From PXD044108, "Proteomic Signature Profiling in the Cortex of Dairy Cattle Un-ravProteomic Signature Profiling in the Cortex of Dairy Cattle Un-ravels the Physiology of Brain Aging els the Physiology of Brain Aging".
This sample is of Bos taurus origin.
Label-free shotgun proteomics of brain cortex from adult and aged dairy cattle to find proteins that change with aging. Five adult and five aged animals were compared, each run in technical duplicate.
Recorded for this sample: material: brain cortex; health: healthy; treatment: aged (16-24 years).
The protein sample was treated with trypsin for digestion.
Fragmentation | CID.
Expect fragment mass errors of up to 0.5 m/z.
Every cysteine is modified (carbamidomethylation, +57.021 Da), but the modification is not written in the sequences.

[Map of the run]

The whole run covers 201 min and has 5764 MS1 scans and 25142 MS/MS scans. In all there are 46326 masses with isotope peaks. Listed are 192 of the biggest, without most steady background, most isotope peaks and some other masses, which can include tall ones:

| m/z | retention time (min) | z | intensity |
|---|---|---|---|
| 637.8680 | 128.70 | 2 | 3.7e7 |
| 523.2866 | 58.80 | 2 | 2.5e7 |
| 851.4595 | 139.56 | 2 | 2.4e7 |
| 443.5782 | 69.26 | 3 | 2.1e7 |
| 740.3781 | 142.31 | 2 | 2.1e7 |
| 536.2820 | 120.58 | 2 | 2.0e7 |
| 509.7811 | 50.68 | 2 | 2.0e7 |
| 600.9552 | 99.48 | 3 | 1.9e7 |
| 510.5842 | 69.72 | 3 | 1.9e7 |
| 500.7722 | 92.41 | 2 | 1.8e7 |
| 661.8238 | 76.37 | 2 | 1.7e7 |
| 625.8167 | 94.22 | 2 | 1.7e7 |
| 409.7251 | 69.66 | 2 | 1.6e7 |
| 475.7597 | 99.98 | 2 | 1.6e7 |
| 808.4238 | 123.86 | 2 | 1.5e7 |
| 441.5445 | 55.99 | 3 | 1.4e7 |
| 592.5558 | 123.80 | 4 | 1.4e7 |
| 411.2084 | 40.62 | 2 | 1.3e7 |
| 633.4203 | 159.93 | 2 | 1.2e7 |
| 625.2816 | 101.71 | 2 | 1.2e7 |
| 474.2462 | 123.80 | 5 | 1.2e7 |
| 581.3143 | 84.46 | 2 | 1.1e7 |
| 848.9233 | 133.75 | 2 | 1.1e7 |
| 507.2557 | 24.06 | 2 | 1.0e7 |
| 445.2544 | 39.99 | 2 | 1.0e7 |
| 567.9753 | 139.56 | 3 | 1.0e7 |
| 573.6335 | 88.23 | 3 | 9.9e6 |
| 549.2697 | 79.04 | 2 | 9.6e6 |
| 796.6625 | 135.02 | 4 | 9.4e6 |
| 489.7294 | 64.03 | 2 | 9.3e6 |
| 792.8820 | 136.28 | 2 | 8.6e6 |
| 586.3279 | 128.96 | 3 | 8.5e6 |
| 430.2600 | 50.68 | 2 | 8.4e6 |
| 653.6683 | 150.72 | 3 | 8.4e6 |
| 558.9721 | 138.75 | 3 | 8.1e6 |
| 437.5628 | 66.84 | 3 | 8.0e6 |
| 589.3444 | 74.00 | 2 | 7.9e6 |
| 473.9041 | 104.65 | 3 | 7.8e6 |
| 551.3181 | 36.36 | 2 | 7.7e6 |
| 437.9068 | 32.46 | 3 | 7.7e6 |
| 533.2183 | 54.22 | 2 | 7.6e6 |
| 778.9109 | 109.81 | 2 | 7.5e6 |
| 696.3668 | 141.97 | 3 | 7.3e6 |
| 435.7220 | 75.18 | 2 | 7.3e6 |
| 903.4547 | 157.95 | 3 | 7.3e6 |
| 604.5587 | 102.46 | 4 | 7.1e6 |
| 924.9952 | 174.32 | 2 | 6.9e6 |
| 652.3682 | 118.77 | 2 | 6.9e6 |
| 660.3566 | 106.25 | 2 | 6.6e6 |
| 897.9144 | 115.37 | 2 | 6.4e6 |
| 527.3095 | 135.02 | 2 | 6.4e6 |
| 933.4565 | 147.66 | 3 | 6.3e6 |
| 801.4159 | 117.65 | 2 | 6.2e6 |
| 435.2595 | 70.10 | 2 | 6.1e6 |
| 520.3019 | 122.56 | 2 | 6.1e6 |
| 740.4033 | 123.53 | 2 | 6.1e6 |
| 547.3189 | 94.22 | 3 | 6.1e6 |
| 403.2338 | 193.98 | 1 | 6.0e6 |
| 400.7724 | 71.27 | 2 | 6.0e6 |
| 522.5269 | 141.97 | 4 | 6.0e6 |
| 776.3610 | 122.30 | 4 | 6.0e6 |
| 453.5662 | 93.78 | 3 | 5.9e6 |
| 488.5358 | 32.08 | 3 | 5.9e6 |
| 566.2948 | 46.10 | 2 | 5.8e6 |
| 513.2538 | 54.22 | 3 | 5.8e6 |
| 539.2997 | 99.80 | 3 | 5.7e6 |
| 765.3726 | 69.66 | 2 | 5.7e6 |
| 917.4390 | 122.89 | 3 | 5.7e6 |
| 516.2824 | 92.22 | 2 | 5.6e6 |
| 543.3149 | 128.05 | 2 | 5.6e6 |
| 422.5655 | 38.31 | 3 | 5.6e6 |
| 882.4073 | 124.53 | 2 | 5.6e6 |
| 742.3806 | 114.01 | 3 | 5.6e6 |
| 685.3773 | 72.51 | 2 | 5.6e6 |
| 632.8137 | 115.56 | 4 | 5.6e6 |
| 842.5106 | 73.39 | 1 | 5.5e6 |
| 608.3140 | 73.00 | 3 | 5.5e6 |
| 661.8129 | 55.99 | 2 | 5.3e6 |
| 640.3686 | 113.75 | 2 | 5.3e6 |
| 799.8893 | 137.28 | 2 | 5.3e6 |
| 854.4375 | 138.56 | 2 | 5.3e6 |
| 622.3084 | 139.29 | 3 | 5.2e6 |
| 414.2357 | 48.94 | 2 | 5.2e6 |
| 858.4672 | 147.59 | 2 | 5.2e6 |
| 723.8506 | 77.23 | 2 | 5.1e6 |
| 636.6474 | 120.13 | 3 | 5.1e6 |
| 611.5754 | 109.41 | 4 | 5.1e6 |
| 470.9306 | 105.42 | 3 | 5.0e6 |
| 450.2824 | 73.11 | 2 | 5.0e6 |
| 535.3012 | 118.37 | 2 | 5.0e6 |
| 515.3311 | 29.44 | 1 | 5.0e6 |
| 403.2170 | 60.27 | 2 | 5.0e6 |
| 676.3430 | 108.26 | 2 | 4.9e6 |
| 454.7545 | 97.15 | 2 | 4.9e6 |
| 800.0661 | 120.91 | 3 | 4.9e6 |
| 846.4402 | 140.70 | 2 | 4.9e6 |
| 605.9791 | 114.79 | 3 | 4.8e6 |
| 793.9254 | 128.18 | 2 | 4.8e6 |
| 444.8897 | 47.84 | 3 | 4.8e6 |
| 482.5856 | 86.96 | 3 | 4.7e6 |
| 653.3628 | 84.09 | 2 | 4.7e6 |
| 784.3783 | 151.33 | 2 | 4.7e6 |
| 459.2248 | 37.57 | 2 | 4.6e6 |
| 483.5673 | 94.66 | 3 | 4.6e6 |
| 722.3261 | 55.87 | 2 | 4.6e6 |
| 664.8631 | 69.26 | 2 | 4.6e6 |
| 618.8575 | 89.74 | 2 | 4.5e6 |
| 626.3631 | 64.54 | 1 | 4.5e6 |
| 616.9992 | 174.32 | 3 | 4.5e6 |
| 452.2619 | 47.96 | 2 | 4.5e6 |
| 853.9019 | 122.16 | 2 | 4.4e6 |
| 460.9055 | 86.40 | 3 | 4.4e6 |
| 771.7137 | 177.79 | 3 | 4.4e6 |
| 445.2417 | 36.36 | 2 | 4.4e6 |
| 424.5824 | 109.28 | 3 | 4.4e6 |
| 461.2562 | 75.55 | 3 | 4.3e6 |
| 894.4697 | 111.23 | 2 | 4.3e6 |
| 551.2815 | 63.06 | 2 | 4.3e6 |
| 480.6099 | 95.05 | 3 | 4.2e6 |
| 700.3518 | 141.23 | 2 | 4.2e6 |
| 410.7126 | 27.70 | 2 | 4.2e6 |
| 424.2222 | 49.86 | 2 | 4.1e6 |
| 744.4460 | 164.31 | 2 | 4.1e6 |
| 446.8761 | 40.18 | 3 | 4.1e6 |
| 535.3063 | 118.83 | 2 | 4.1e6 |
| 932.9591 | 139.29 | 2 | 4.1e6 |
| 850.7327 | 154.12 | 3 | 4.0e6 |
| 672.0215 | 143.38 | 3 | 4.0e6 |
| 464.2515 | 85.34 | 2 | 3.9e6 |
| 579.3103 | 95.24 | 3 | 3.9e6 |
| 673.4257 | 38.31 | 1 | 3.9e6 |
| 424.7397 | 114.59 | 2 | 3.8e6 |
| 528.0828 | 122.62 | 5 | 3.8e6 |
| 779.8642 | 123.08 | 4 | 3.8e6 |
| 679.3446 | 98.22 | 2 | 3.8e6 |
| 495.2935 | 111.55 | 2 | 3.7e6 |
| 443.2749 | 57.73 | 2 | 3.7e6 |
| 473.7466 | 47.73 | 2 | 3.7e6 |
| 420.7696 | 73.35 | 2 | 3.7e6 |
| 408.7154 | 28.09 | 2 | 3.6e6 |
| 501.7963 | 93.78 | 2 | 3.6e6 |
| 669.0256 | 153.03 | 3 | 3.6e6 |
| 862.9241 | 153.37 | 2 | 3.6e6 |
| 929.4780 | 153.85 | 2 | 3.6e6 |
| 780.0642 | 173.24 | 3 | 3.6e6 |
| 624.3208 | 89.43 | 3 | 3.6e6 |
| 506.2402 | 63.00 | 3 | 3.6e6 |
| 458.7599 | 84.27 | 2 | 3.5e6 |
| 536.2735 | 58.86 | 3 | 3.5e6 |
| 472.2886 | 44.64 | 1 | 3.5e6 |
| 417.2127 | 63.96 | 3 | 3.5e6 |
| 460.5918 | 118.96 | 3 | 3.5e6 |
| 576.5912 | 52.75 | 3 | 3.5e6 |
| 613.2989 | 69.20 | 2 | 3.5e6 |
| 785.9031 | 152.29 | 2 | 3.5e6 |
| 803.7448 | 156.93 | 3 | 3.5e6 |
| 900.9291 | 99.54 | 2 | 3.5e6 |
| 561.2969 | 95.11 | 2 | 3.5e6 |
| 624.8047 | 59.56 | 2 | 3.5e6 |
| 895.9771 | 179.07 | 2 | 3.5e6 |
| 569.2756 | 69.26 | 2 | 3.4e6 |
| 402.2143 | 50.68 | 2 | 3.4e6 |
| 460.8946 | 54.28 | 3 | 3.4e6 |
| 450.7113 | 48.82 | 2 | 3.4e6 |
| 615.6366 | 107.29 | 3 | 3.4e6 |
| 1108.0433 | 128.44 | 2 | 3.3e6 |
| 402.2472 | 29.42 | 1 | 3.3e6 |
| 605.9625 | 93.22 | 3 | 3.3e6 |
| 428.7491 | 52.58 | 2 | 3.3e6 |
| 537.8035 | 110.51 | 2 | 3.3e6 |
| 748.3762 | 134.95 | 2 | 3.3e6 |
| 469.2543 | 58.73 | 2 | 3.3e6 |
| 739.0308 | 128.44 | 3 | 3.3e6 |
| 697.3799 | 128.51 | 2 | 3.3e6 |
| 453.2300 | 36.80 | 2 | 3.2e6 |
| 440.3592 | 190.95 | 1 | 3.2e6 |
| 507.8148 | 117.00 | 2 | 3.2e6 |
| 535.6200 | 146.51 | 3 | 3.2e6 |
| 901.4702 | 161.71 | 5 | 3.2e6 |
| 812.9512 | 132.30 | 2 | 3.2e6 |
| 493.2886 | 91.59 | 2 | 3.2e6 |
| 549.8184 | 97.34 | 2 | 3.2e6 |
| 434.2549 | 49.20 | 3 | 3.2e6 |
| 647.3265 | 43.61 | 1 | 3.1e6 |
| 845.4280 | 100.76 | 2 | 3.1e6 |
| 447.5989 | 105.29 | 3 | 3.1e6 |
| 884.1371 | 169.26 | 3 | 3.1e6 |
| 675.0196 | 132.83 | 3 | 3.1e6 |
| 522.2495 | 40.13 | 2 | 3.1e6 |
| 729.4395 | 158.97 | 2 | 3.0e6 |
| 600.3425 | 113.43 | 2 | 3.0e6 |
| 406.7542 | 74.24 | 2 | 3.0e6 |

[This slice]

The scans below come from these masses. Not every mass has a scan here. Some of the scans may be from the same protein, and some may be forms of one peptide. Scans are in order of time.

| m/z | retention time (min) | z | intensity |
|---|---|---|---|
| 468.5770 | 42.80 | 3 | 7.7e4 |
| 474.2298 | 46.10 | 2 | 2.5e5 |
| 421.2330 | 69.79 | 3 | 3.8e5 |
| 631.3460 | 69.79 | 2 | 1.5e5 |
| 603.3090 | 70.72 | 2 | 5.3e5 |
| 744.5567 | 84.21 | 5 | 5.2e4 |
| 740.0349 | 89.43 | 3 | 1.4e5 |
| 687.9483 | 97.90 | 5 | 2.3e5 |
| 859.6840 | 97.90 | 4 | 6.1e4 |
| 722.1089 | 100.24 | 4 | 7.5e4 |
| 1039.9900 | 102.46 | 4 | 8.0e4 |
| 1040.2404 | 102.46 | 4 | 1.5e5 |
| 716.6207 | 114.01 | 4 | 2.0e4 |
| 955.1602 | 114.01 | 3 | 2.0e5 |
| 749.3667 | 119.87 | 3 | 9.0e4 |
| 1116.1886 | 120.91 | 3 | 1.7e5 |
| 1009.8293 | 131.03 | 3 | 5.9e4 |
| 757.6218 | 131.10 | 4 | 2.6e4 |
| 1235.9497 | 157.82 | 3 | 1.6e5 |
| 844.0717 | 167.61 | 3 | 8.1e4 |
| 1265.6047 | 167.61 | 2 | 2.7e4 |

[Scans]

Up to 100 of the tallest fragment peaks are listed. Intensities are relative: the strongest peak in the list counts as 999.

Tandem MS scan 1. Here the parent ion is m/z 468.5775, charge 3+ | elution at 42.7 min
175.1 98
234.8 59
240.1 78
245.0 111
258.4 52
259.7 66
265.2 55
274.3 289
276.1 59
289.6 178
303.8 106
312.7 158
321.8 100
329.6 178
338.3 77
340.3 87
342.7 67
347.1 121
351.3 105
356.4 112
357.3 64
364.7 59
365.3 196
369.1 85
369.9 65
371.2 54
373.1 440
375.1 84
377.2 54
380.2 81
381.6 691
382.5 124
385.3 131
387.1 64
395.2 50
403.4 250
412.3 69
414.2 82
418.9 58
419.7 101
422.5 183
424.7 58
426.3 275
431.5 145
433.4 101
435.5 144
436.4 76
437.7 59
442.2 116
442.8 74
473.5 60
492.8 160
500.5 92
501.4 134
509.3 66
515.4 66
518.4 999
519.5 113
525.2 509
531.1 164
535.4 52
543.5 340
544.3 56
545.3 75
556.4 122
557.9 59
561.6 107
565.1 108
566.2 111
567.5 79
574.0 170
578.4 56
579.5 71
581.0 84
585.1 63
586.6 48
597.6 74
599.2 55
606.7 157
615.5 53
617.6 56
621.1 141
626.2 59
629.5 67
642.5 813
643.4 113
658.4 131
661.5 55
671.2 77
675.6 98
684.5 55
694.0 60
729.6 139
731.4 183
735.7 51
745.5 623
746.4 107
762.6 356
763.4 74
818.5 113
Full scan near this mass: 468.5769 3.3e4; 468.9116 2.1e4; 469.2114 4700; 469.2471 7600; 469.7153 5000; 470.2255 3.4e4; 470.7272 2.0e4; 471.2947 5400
Plausible peptides:
  KEPSTVSR(+0.98)DEVR	highly likely
Source protein: Microtubule-associated protein (MAP2, F1MEW3)
What each peak is: 274.3 [y2], 403.4 [y3], 518.4 [y4], 675.6 [y5], 762.6 [y6], 381.6 [y6++], 431.5 [y7++], 525.2 [y9++], 574.0 [y10++], 258.4 [b2], 543.5 [b5], 642.5 [b6], 729.6 [b7], 365.3 [b7++], 566.2 [b10++], 615.5 [b11++], 356.4 [b7-H2O++], 321.8 [b6++ or y8+++], 501.4 [b9++ or y4-NH3], 519.5 [y4 isotope], 544.3 [b5 isotope], 643.4 [b6 isotope], 763.4 [y6 isotope]

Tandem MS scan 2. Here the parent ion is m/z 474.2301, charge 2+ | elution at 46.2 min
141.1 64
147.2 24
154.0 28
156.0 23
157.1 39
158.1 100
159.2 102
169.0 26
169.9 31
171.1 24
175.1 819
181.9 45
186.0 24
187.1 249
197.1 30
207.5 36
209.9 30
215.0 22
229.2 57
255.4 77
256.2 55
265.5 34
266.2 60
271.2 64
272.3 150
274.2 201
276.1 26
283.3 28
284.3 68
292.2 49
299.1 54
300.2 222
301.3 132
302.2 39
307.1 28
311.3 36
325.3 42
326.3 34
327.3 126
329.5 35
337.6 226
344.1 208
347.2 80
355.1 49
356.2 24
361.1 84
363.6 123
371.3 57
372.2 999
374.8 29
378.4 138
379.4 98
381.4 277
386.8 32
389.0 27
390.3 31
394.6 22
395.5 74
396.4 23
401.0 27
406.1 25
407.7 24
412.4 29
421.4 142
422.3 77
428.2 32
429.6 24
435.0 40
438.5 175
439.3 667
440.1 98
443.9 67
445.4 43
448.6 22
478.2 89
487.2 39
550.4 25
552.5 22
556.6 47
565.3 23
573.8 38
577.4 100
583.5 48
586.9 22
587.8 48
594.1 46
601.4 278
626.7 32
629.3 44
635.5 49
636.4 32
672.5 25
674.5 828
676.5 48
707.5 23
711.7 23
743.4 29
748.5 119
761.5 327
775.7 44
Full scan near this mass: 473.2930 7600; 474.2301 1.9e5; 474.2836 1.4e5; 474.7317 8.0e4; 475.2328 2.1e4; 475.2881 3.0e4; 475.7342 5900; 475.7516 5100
Plausible peptides:
  DASPVMAEK	almost certain
Source protein: Microtubule-associated protein (MAP2, F1MEW3)
What each peak is: 147.2 [y1], 276.1 [y2], 347.2 [y3], 478.2 [y4], 577.4 [y5], 674.5 [y6], 761.5 [y7], 381.4 [y7++], 187.1 [b2], 274.2 [b3], 371.3 [b4], 601.4 [b6], 743.4 [y7-H2O], 159.2 [a2]

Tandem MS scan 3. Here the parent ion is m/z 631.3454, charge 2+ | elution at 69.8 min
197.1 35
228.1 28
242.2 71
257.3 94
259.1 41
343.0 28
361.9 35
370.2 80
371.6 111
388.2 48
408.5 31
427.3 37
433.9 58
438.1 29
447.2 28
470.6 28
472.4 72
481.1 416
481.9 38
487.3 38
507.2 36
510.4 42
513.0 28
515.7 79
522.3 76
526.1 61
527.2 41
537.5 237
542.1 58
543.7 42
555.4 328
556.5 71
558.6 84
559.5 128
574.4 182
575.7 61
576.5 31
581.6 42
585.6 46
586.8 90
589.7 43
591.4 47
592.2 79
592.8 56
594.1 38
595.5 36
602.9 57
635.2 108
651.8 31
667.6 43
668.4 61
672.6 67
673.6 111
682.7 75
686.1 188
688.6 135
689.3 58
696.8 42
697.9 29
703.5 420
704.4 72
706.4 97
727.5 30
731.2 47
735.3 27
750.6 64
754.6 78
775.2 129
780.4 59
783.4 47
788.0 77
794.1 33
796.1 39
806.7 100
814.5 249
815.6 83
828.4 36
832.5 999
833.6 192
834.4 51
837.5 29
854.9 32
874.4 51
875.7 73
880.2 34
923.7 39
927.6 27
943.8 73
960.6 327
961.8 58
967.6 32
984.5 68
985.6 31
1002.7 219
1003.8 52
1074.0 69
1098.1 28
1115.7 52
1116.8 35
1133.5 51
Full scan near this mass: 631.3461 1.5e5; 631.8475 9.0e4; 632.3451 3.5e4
Plausible peptides:
  GMIKEESVQIK	almost certain
Source protein: Microtubule-associated protein (MAP2, F1MEW3)
What each peak is: 487.3 [y4], 574.4 [y5], 703.5 [y6], 832.5 [y7], 960.6 [y8], 481.1 [y8++], 537.5 [y9++], 559.5 [b5], 688.6 [b6], 775.2 [b7], 874.4 [b8], 1002.7 [b9], 1115.7 [b10], 558.6 [b10++], 370.2 [y3-H2O], 814.5 [y7-H2O], 984.5 [b9-H2O], 704.4 [y6 isotope], 815.6 [y7-H2O isotope], 833.6 [y7 isotope], 1003.8 [b9 isotope], 1116.8 [b10 isotope]

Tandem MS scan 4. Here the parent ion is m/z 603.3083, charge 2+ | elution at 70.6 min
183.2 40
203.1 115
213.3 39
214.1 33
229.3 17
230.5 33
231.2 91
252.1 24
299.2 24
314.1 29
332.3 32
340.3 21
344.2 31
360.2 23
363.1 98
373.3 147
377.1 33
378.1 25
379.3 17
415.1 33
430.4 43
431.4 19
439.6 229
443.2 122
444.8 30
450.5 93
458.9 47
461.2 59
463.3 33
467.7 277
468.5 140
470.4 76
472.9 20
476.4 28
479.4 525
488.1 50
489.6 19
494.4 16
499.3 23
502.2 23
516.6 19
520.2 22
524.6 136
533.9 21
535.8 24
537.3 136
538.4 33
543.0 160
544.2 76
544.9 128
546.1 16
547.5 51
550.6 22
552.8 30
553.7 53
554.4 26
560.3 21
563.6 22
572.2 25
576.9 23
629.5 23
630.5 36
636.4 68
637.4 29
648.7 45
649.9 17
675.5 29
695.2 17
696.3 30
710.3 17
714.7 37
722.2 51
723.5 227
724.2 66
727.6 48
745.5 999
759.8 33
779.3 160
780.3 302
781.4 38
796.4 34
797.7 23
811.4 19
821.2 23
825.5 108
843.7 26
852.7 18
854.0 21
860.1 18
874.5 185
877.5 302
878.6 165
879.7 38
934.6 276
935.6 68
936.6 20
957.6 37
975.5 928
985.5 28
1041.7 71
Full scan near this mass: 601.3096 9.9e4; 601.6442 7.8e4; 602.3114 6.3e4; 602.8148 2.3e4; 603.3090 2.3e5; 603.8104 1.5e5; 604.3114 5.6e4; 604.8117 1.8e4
Plausible peptides:
  VMTEPTALSEK	almost certain
Source protein: Microtubule-associated protein (MAP2, F1MEW3)
What each peak is: 363.1 [y3], 476.4 [y4], 547.5 [y5], 745.5 [y7], 373.3 [y7++], 874.5 [y8], 975.5 [y9], 231.2 [b2], 332.3 [b3], 461.2 [b4], 630.5 [y6-H2O], 957.6 [y9-H2O], 479.4 [y9-H2O++], 544.9 [y10-H2O++], 213.3 [b2-H2O], 314.1 [b3-H2O], 443.2 [b4-H2O], 825.5 [b8-H2O], 203.1 [a2]

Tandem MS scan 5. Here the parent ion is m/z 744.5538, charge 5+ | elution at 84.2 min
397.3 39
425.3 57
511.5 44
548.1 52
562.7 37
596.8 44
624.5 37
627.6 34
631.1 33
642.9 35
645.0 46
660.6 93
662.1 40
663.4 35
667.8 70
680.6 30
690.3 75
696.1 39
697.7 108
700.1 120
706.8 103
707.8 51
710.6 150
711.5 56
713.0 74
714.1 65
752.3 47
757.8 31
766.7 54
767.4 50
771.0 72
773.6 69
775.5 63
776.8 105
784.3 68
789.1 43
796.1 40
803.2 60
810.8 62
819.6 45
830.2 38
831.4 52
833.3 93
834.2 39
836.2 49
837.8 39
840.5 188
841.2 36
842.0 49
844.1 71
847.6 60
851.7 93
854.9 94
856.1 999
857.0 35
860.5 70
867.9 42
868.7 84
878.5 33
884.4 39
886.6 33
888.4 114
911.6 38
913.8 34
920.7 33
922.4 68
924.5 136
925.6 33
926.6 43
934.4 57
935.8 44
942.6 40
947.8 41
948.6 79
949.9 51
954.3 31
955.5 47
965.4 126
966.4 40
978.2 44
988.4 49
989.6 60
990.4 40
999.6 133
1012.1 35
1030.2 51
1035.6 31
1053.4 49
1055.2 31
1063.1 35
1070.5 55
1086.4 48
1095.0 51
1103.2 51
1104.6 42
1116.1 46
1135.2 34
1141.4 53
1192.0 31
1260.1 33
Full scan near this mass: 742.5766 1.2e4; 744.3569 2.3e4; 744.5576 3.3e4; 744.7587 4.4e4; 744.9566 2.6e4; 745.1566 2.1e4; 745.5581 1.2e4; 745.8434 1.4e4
Plausible peptides:
  VAKPDLVHQ(+0.98)EAVDKEESYESSGEHESLTM(+15.99)ESLK	about even
  VAKPDLVHQEAVDKEESYESSGEHESLTM(+15.99)ESLK picked at isotope +1	less likely
A deamidated peptide is hard to tell from a heavier isotope of the unmodified one.
Source protein: Microtubule-associated protein (MAP2, F1MEW3)
What each peak is (top candidate): 924.5 [y8], 1053.4 [y9], 660.6 [y11++], 840.5 [y15++], 965.4 [y17++], 860.5 [b8], 989.6 [b9], 999.6 [y26+++ or b27+++], 925.6 [y8 isotope]

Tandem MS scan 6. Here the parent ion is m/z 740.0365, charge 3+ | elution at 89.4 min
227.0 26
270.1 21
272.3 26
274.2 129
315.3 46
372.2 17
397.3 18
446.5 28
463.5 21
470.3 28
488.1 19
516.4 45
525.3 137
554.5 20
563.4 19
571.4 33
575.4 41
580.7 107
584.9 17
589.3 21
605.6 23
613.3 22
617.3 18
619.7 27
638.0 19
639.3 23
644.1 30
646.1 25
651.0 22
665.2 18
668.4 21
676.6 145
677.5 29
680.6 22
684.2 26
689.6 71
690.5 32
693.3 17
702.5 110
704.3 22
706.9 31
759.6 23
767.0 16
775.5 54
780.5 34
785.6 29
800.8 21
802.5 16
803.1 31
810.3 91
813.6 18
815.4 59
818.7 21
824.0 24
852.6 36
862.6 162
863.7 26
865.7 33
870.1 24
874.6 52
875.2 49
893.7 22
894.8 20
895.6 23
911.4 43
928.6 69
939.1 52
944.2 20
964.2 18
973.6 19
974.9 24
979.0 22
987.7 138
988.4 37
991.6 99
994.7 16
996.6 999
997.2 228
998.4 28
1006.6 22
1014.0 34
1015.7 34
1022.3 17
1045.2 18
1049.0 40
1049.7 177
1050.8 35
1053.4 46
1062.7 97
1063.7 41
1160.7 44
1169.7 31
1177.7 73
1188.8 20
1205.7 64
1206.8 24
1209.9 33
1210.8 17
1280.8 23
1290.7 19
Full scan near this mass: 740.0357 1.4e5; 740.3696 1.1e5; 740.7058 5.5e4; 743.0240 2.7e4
Plausible peptides:
  LIDEETNIIQPSTEHTYSK	almost certain
Source protein: Microtubule-associated protein (MAP2, F1MEW3)
What each peak is: 1049.7 [y9], 525.3 [y9++], 1177.7 [y10], 646.1 [y11++], 759.6 [y13++], 810.3 [y14++], 874.6 [y15++], 939.1 [y16++], 996.6 [y17++], 815.4 [b7], 928.6 [b8], 1169.7 [b10], 987.7 [y17-H2O++], 580.7 [y10-H2O++ or y10-NH3++], 702.5 [y12++ or y18+++], 1050.8 [y9 isotope]

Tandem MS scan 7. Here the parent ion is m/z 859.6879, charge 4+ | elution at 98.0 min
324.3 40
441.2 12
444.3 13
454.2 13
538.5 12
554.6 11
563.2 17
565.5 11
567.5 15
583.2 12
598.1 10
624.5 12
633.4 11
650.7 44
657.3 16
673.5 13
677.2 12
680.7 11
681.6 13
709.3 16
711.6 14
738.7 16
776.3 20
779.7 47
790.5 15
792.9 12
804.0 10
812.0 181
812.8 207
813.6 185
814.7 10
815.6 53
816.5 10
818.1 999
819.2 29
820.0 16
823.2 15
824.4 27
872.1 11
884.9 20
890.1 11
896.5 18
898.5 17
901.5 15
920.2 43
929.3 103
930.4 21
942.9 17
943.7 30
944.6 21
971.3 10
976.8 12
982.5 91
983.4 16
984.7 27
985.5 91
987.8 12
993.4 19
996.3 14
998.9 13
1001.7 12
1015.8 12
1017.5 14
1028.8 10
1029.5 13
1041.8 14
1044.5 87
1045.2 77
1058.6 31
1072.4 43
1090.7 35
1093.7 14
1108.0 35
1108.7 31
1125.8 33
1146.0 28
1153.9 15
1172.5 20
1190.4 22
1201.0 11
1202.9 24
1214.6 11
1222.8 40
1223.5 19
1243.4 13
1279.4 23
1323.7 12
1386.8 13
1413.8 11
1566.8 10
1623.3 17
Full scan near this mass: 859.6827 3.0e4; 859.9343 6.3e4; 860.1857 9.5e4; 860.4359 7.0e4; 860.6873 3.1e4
Plausible peptides:
  APHWTSAQLTEASAQPHPPEIKDQGGAGEGLVR	almost certain
Source protein: Microtubule-associated protein (MAP2, F1MEW3)
What each peak is: 815.6 [y9], 943.7 [y10], 1058.6 [y11], 650.7 [y13++], 812.0 [y16++], 929.3 [y18++], 1072.4 [y21++], 1108.0 [y22++], 1172.5 [y23++], 1279.4 [y25++], 982.5 [y29+++], 1044.5 [y30+++], 1125.8 [b21++], 920.2 [y18-H2O++], 816.5 [y9 isotope], 944.6 [y10 isotope]

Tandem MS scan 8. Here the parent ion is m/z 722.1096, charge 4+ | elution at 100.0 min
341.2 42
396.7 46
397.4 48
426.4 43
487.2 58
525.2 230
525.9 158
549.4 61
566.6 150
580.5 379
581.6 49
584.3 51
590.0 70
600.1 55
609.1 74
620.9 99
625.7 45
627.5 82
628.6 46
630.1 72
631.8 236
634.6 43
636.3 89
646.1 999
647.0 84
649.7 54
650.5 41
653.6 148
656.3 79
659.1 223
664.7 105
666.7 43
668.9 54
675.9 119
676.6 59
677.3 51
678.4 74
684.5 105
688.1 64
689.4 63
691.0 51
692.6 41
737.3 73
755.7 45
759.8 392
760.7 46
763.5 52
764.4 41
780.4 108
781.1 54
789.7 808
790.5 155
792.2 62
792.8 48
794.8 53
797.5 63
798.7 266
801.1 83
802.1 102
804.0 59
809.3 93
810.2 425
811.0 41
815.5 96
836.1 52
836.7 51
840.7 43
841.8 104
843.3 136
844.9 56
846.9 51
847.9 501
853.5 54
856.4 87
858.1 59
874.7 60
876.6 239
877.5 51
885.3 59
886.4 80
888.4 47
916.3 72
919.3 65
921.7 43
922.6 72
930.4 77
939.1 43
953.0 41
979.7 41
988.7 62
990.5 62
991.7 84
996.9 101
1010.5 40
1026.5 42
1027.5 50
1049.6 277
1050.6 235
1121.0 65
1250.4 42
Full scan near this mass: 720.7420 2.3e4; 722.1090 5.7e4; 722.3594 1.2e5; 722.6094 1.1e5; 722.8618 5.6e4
Relative to scan 6, this peptide measures about 667.32 Da heavier. The peaks in common include scan 6's y9, y9++, y11++, y13++, y14++ and y17++.
Plausible peptides:
  ESEPPKLIDEETNIIQPSTEHTYSK	highly likely
Source protein: Microtubule-associated protein (MAP2, F1MEW3)
What each peak is: 1049.6 [y9], 525.2 [y9++], 646.1 [y11++], 759.8 [y13++], 810.2 [y14++], 996.9 [y17++], 664.7 [y17+++], 798.7 [b14++], 801.1 [y14-H2O++], 876.6 [b8-H2O], 675.9 [b12-H2O++], 789.7 [b14-H2O++], 1050.6 [y9 isotope]

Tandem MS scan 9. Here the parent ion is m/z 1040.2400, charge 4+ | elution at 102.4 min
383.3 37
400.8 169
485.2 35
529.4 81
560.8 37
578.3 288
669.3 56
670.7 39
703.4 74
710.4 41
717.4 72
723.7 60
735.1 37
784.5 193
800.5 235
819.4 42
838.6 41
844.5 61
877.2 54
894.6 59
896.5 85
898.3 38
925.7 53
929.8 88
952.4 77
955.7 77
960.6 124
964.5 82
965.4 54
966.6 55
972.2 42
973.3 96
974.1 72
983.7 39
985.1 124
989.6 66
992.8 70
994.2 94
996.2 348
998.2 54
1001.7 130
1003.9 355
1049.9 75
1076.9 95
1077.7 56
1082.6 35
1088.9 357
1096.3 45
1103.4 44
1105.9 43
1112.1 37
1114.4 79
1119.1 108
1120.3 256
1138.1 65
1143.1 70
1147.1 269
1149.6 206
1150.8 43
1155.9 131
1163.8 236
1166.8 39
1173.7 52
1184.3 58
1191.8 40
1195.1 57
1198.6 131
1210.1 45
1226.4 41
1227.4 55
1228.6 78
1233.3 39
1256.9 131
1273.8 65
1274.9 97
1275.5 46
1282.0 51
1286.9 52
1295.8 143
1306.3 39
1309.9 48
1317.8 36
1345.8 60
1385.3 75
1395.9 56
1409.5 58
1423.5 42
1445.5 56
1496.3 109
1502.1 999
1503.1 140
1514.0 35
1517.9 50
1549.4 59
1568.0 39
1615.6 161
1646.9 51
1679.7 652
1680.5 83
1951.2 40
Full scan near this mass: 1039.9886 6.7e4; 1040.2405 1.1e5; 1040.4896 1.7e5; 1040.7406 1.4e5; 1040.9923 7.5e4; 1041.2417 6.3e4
Plausible peptides:
  ALPEEEPQPSAPAQEAGYSTLAQ(+0.98)SHPSDLPEEPSSPQER	more likely than not
  ALPEEEPQPSAPAQEAGYSTLAQSHPSDLPEEPSSPQER picked at isotope +1	less likely
  ALPEEEPQPSAPAQ(+0.98)EAGYSTLAQSHPSDLPEEPSSPQER	less likely
Source protein: Microtubule-associated protein (MAP2, F1MEW3), if the peptide is right
What each peak is (top candidate): 529.4 [y4], 703.4 [y6], 800.5 [y7], 400.8 [y7++], 929.8 [y8], 1155.9 [y10], 578.3 [y10++], 1568.0 [y14], 784.5 [y14++], 896.5 [y16++], 1147.1 [y21++], 1003.9 [y28+++], 1088.9 [y31+++], 669.3 [b6], 894.6 [b8], 1149.6 [b11], 1317.8 [b13], 1184.3 [b23++], 1502.1 [b29++], 1615.6 [b31++], 1679.7 [b32++], 1496.3 [y28-H2O++], 1150.8 [b11 isotope]

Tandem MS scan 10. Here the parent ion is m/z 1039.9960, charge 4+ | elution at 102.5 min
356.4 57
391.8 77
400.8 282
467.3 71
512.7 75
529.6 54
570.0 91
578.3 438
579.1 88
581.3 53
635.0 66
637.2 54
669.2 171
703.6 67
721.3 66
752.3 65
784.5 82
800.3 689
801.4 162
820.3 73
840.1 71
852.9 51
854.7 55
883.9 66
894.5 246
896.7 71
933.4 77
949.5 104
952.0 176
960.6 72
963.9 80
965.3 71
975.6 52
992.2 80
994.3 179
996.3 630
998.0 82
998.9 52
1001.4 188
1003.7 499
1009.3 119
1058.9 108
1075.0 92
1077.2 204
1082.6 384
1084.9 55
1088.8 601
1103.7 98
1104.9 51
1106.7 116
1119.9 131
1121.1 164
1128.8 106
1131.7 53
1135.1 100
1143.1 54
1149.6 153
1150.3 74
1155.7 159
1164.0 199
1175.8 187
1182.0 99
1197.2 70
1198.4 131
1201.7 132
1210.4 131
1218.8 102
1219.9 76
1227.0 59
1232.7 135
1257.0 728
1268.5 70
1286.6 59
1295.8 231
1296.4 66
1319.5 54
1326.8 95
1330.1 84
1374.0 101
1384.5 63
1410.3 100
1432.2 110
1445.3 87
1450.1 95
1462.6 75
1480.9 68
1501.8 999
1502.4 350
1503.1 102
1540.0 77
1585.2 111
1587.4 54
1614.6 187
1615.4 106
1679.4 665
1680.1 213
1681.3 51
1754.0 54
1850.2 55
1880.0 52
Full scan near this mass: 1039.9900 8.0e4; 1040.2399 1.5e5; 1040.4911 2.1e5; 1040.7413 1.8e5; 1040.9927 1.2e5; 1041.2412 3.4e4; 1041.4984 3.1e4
Plausible peptides:
  ALPEEEPQPSAPAQEAGYSTLAQSHPSDLPEEPSSPQER	highly likely
Source protein: Microtubule-associated protein (MAP2, F1MEW3)
What each peak is: 800.3 [y7], 400.8 [y7++], 1155.7 [y10], 578.3 [y10++], 1268.5 [y11], 635.0 [y11++], 784.5 [y14++], 852.9 [y15++], 960.6 [y17++], 996.3 [y18++], 1257.0 [y23++], 1003.7 [y28+++], 1088.8 [y31+++], 669.2 [b6], 894.5 [b8], 1149.6 [b11], 1119.9 [b22++], 1227.0 [b24++], 1295.8 [b25++], 1445.3 [b28++], 1501.8 [b29++], 1614.6 [b31++], 1679.4 [b32++], 1082.6 [y31-H2O+++], 1075.0 [b21-H2O++], 801.4 [y7 isotope]

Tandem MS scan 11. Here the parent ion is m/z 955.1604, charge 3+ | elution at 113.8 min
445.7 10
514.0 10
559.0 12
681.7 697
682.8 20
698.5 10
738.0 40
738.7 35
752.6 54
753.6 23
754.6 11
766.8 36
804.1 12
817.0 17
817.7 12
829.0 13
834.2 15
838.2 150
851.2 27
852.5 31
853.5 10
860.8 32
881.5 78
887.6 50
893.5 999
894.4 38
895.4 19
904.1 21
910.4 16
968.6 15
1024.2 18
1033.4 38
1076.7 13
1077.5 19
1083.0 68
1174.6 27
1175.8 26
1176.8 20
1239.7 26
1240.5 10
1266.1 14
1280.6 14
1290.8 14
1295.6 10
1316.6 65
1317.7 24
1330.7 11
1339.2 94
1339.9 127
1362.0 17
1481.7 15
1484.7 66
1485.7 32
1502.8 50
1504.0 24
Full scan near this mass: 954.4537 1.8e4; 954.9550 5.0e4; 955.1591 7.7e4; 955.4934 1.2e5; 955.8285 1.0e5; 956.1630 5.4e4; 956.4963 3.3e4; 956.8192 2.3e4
Plausible peptides:
  SVPSETVVEESSTGLPPVTDENHIIVK	highly likely
Source protein: Microtubule-associated protein (MAP2, F1MEW3)
What each peak is: 852.5 [y7], 681.7 [y12++], 738.0 [y13++], 766.8 [y14++], 904.1 [y17++], 1033.4 [y19++], 1339.2 [y25++], 893.5 [y25+++], 1502.8 [b15], 1484.7 [b15-H2O], 853.5 [y7 isotope], 1485.7 [b15-H2O isotope], 1504.0 [b15 isotope]

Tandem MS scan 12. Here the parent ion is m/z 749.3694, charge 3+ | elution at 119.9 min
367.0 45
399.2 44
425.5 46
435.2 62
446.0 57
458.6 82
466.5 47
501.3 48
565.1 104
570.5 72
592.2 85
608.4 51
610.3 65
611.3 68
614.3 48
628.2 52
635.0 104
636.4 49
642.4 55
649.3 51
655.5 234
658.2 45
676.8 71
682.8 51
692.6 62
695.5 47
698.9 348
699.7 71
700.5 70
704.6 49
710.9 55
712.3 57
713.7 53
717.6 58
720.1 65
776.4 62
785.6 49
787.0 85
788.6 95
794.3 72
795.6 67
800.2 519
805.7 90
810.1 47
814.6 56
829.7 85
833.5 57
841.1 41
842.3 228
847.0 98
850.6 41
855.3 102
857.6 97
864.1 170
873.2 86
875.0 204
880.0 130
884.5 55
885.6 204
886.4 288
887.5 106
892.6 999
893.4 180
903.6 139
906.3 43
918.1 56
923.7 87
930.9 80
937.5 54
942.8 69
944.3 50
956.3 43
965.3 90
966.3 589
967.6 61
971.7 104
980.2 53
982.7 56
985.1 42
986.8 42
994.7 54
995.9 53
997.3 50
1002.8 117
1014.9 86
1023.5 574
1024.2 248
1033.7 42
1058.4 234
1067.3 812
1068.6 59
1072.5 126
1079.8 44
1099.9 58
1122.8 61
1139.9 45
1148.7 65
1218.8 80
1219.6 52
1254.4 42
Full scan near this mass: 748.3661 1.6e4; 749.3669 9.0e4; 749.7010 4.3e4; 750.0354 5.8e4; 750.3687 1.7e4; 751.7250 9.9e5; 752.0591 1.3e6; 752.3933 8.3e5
Plausible peptides:
  ISDFGQMASGLHVDAGEAAELK	highly likely
Source protein: Microtubule-associated protein (MAP2, F1MEW3)
What each peak is: 788.6 [y8], 903.6 [y9], 1002.8 [y10], 655.5 [y13++], 698.9 [y14++], 800.2 [y16++], 864.1 [y17++], 892.6 [y18++], 966.3 [y19++], 1023.5 [y20++], 1067.3 [y21++], 937.5 [b9], 642.4 [y6-H2O], 886.4 [y9-NH3], 887.5 [y9-NH3 isotope]

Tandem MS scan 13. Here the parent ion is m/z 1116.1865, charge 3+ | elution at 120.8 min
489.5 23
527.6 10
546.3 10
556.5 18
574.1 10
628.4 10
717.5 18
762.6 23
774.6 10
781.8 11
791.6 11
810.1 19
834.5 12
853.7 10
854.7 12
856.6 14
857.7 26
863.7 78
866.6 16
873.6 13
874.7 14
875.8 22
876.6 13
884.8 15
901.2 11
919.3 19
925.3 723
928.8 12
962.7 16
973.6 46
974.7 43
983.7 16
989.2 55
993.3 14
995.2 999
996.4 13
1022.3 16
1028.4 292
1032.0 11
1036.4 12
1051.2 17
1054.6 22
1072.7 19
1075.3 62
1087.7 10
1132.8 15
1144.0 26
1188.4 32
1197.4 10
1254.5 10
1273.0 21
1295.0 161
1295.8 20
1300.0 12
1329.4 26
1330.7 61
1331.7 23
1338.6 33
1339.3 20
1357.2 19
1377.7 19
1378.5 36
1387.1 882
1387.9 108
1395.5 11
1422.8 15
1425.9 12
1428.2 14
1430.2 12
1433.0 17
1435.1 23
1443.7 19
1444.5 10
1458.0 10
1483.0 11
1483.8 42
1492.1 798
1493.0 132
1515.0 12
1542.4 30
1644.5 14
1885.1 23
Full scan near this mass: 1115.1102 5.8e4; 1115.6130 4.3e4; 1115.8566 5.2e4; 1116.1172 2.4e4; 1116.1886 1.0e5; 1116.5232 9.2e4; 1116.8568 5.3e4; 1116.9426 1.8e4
Plausible peptides:
  YTVPLPSPVQDSEN(+0.98)LSGESGSFYEGTDDKAR	about even
Source protein: Microtubule-associated protein (MAP2, F1MEW3), if the peptide is right
What each peak is: 489.5 [y4], 762.6 [y7], 1075.3 [y20++], 1295.0 [y24++], 1338.6 [y25++], 1387.1 [y26++], 925.3 [y26+++], 1492.1 [y28++], 995.2 [y28+++], 1028.4 [y29+++]

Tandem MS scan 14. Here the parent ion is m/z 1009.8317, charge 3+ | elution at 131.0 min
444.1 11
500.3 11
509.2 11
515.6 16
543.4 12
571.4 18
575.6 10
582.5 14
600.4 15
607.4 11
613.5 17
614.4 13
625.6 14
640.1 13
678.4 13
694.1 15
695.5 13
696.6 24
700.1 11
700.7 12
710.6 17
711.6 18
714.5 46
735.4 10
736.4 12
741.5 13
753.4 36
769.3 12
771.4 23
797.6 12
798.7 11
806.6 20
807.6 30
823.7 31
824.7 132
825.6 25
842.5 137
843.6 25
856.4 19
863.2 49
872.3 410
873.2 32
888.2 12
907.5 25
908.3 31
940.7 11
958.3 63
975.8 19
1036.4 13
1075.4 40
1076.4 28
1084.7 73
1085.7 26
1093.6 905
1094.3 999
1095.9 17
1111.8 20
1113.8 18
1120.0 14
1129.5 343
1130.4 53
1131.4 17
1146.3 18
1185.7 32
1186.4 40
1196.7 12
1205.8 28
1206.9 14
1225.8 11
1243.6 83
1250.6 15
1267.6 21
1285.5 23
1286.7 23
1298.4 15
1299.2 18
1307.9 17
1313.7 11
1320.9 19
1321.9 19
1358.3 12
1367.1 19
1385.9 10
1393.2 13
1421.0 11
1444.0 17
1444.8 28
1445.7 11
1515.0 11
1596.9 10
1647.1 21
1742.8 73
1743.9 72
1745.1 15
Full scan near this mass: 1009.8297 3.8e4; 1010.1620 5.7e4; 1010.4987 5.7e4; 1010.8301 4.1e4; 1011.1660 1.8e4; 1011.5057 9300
Plausible peptides:
  LEATQDLAPSSTAPPEVDAFMGVESSHLK	almost certain
Source protein: Microtubule-associated protein (MAP2, F1MEW3)
What each peak is: 1205.8 [y11], 1742.8 [y16], 872.3 [y16++], 907.5 [y17++], 958.3 [y18++], 1093.6 [y21++], 1129.5 [y22++], 1185.7 [y23++], 1243.6 [y24++], 771.4 [b7], 842.5 [b8], 1285.5 [b13], 863.2 [y16-H2O++], 1084.7 [y21-H2O++], 824.7 [b8-H2O], 1267.6 [b13-H2O], 825.6 [b8-H2O isotope], 843.6 [b8 isotope], 1206.9 [y11 isotope], 1286.7 [b13 isotope], 1743.9 [y16 isotope]

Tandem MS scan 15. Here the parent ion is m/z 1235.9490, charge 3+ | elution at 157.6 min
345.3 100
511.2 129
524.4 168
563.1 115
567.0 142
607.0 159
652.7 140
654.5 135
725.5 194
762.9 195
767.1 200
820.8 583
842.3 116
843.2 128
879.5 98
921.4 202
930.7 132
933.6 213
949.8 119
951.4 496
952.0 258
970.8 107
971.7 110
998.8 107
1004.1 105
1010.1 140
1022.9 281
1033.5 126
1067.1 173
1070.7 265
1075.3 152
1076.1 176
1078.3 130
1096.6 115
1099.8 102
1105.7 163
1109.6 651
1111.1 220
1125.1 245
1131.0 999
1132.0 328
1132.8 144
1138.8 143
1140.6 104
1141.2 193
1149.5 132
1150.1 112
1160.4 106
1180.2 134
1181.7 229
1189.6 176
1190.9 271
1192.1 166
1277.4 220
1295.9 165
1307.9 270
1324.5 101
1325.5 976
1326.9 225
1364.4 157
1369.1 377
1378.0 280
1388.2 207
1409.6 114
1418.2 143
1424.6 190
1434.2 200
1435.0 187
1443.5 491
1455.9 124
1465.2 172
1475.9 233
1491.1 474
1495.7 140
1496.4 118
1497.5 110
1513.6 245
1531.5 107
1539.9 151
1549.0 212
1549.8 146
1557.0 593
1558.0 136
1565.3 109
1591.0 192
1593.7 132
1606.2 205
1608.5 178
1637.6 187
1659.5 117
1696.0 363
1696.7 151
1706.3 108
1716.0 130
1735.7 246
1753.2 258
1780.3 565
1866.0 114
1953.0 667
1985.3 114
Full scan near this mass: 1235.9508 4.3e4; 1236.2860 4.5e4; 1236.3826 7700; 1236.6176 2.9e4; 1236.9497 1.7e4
Plausible peptides:
  GQEPPTDILKQDSFPVSLEQAVTDSAMTTQTLEK picked at isotope +1	more likely than not
Source protein: Microtubule-associated protein (MAP2, F1MEW3), if the peptide is right
What each peak is: 820.8 [y7], 1109.6 [y10], 1325.5 [y12], 1424.6 [y13], 1495.7 [y14], 1866.0 [y17], 1075.3 [y20++], 1491.1 [y27++], 1696.0 [y31++], 1131.0 [y31+++], 725.5 [b7], 1409.6 [b13], 1557.0 [b14], 1105.7 [b20++], 1141.2 [b21++], 1190.9 [b22++], 1443.5 [b27++], 1608.5 [b30++], 1780.3 [b33++], 951.4 [y8 or b9], 1378.0 [y25++ or b26++], 1434.2 [y26++ or b27-H2O++], 1953.0 [y18 or b18], 1558.0 [b14 isotope]

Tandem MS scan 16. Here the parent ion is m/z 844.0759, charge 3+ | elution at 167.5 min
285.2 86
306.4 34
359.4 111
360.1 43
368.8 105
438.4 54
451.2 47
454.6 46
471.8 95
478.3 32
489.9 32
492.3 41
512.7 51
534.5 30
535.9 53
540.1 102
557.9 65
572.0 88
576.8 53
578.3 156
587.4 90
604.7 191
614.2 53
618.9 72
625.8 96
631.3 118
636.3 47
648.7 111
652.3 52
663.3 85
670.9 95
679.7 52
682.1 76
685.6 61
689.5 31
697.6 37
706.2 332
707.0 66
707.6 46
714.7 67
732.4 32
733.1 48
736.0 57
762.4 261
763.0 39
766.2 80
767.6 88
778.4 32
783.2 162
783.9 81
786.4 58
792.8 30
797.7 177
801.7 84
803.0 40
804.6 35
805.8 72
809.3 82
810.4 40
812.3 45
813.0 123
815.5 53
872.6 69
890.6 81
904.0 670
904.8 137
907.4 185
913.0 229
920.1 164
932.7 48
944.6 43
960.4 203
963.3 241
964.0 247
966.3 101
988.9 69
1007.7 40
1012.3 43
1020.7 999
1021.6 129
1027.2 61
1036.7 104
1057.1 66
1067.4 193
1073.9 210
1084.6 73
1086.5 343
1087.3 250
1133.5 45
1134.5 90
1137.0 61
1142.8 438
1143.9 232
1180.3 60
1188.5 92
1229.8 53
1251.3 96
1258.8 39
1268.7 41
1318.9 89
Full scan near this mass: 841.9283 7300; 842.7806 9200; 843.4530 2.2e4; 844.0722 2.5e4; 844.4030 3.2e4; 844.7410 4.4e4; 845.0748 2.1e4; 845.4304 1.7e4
Plausible peptides:
  QFDSPMPSPFQGGSFTLPFDISK	highly likely
Source protein: Microtubule-associated protein (MAP2, F1MEW3)
What each peak is: 1067.4 [y9], 1268.7 [y12], 1134.5 [b10], 732.4 [b14++], 805.8 [b15++], 625.8 [y12-H2O++], 706.2 [y6 or b6], 904.0 [b17-H2O++ or y17-H2O++], 913.0 [y17++ or b17++]

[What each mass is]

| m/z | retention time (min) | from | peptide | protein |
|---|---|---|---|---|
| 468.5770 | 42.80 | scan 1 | KEPSTVSR(+0.98)DEVR | MAP2 |
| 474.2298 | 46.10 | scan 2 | DASPVMAEK | MAP2 |
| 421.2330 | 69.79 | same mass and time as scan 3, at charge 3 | GMIKEESVQIK | MAP2 |
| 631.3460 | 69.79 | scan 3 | GMIKEESVQIK | MAP2 |
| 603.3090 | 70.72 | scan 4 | VMTEPTALSEK | MAP2 |
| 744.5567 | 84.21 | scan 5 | VAKPDLVHQ(+0.98)EAVDKEESYESSGEHESLTM(+15.99)ESLK (uncertain) | MAP2 |
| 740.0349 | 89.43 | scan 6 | LIDEETNIIQPSTEHTYSK | MAP2 |
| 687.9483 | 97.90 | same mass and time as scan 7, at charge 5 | APHWTSAQLTEASAQPHPPEIKDQGGAGEGLVR | MAP2 |
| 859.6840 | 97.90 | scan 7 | APHWTSAQLTEASAQPHPPEIKDQGGAGEGLVR | MAP2 |
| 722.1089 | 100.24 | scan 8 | ESEPPKLIDEETNIIQPSTEHTYSK | MAP2 |
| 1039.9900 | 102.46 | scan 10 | ALPEEEPQPSAPAQEAGYSTLAQSHPSDLPEEPSSPQER | MAP2 |
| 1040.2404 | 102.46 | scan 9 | ALPEEEPQPSAPAQEAGYSTLAQ(+0.98)SHPSDLPEEPSSPQER (uncertain) | MAP2, if the peptide is right |
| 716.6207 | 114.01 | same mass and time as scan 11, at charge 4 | SVPSETVVEESSTGLPPVTDENHIIVK | MAP2 |
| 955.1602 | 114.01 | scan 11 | SVPSETVVEESSTGLPPVTDENHIIVK | MAP2 |
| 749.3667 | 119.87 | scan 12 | ISDFGQMASGLHVDAGEAAELK | MAP2 |
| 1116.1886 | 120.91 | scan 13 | YTVPLPSPVQDSEN(+0.98)LSGESGSFYEGTDDKAR (only a guess) | MAP2, if the peptide is right |
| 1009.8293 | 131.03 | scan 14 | LEATQDLAPSSTAPPEVDAFMGVESSHLK | MAP2 |
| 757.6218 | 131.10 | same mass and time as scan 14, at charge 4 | LEATQDLAPSSTAPPEVDAFMGVESSHLK | MAP2 |
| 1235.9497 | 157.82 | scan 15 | GQEPPTDILKQDSFPVSLEQAVTDSAMTTQTLEK picked at isotope +1 (uncertain) | MAP2, if the peptide is right |
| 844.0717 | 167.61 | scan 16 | QFDSPMPSPFQGGSFTLPFDISK | MAP2 |
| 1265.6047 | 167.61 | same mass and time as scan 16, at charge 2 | QFDSPMPSPFQGGSFTLPFDISK | MAP2 |

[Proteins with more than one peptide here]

- Scans 1, 2, 3, 4, 5, 6, 7, 8, 10, 11, 12, 14 and 16: 13 peptides of Microtubule-associated protein (MAP2, F1MEW3). These scans cover residues 11-43, 473-495, 578-588, 624-648, 687-697, 787-825, 1001-1027, 1177-1185, 1225-1275, 1289-1321 and 1623-1634 of its 2001 residues. Scans 9, 13 and 15 may belong here too.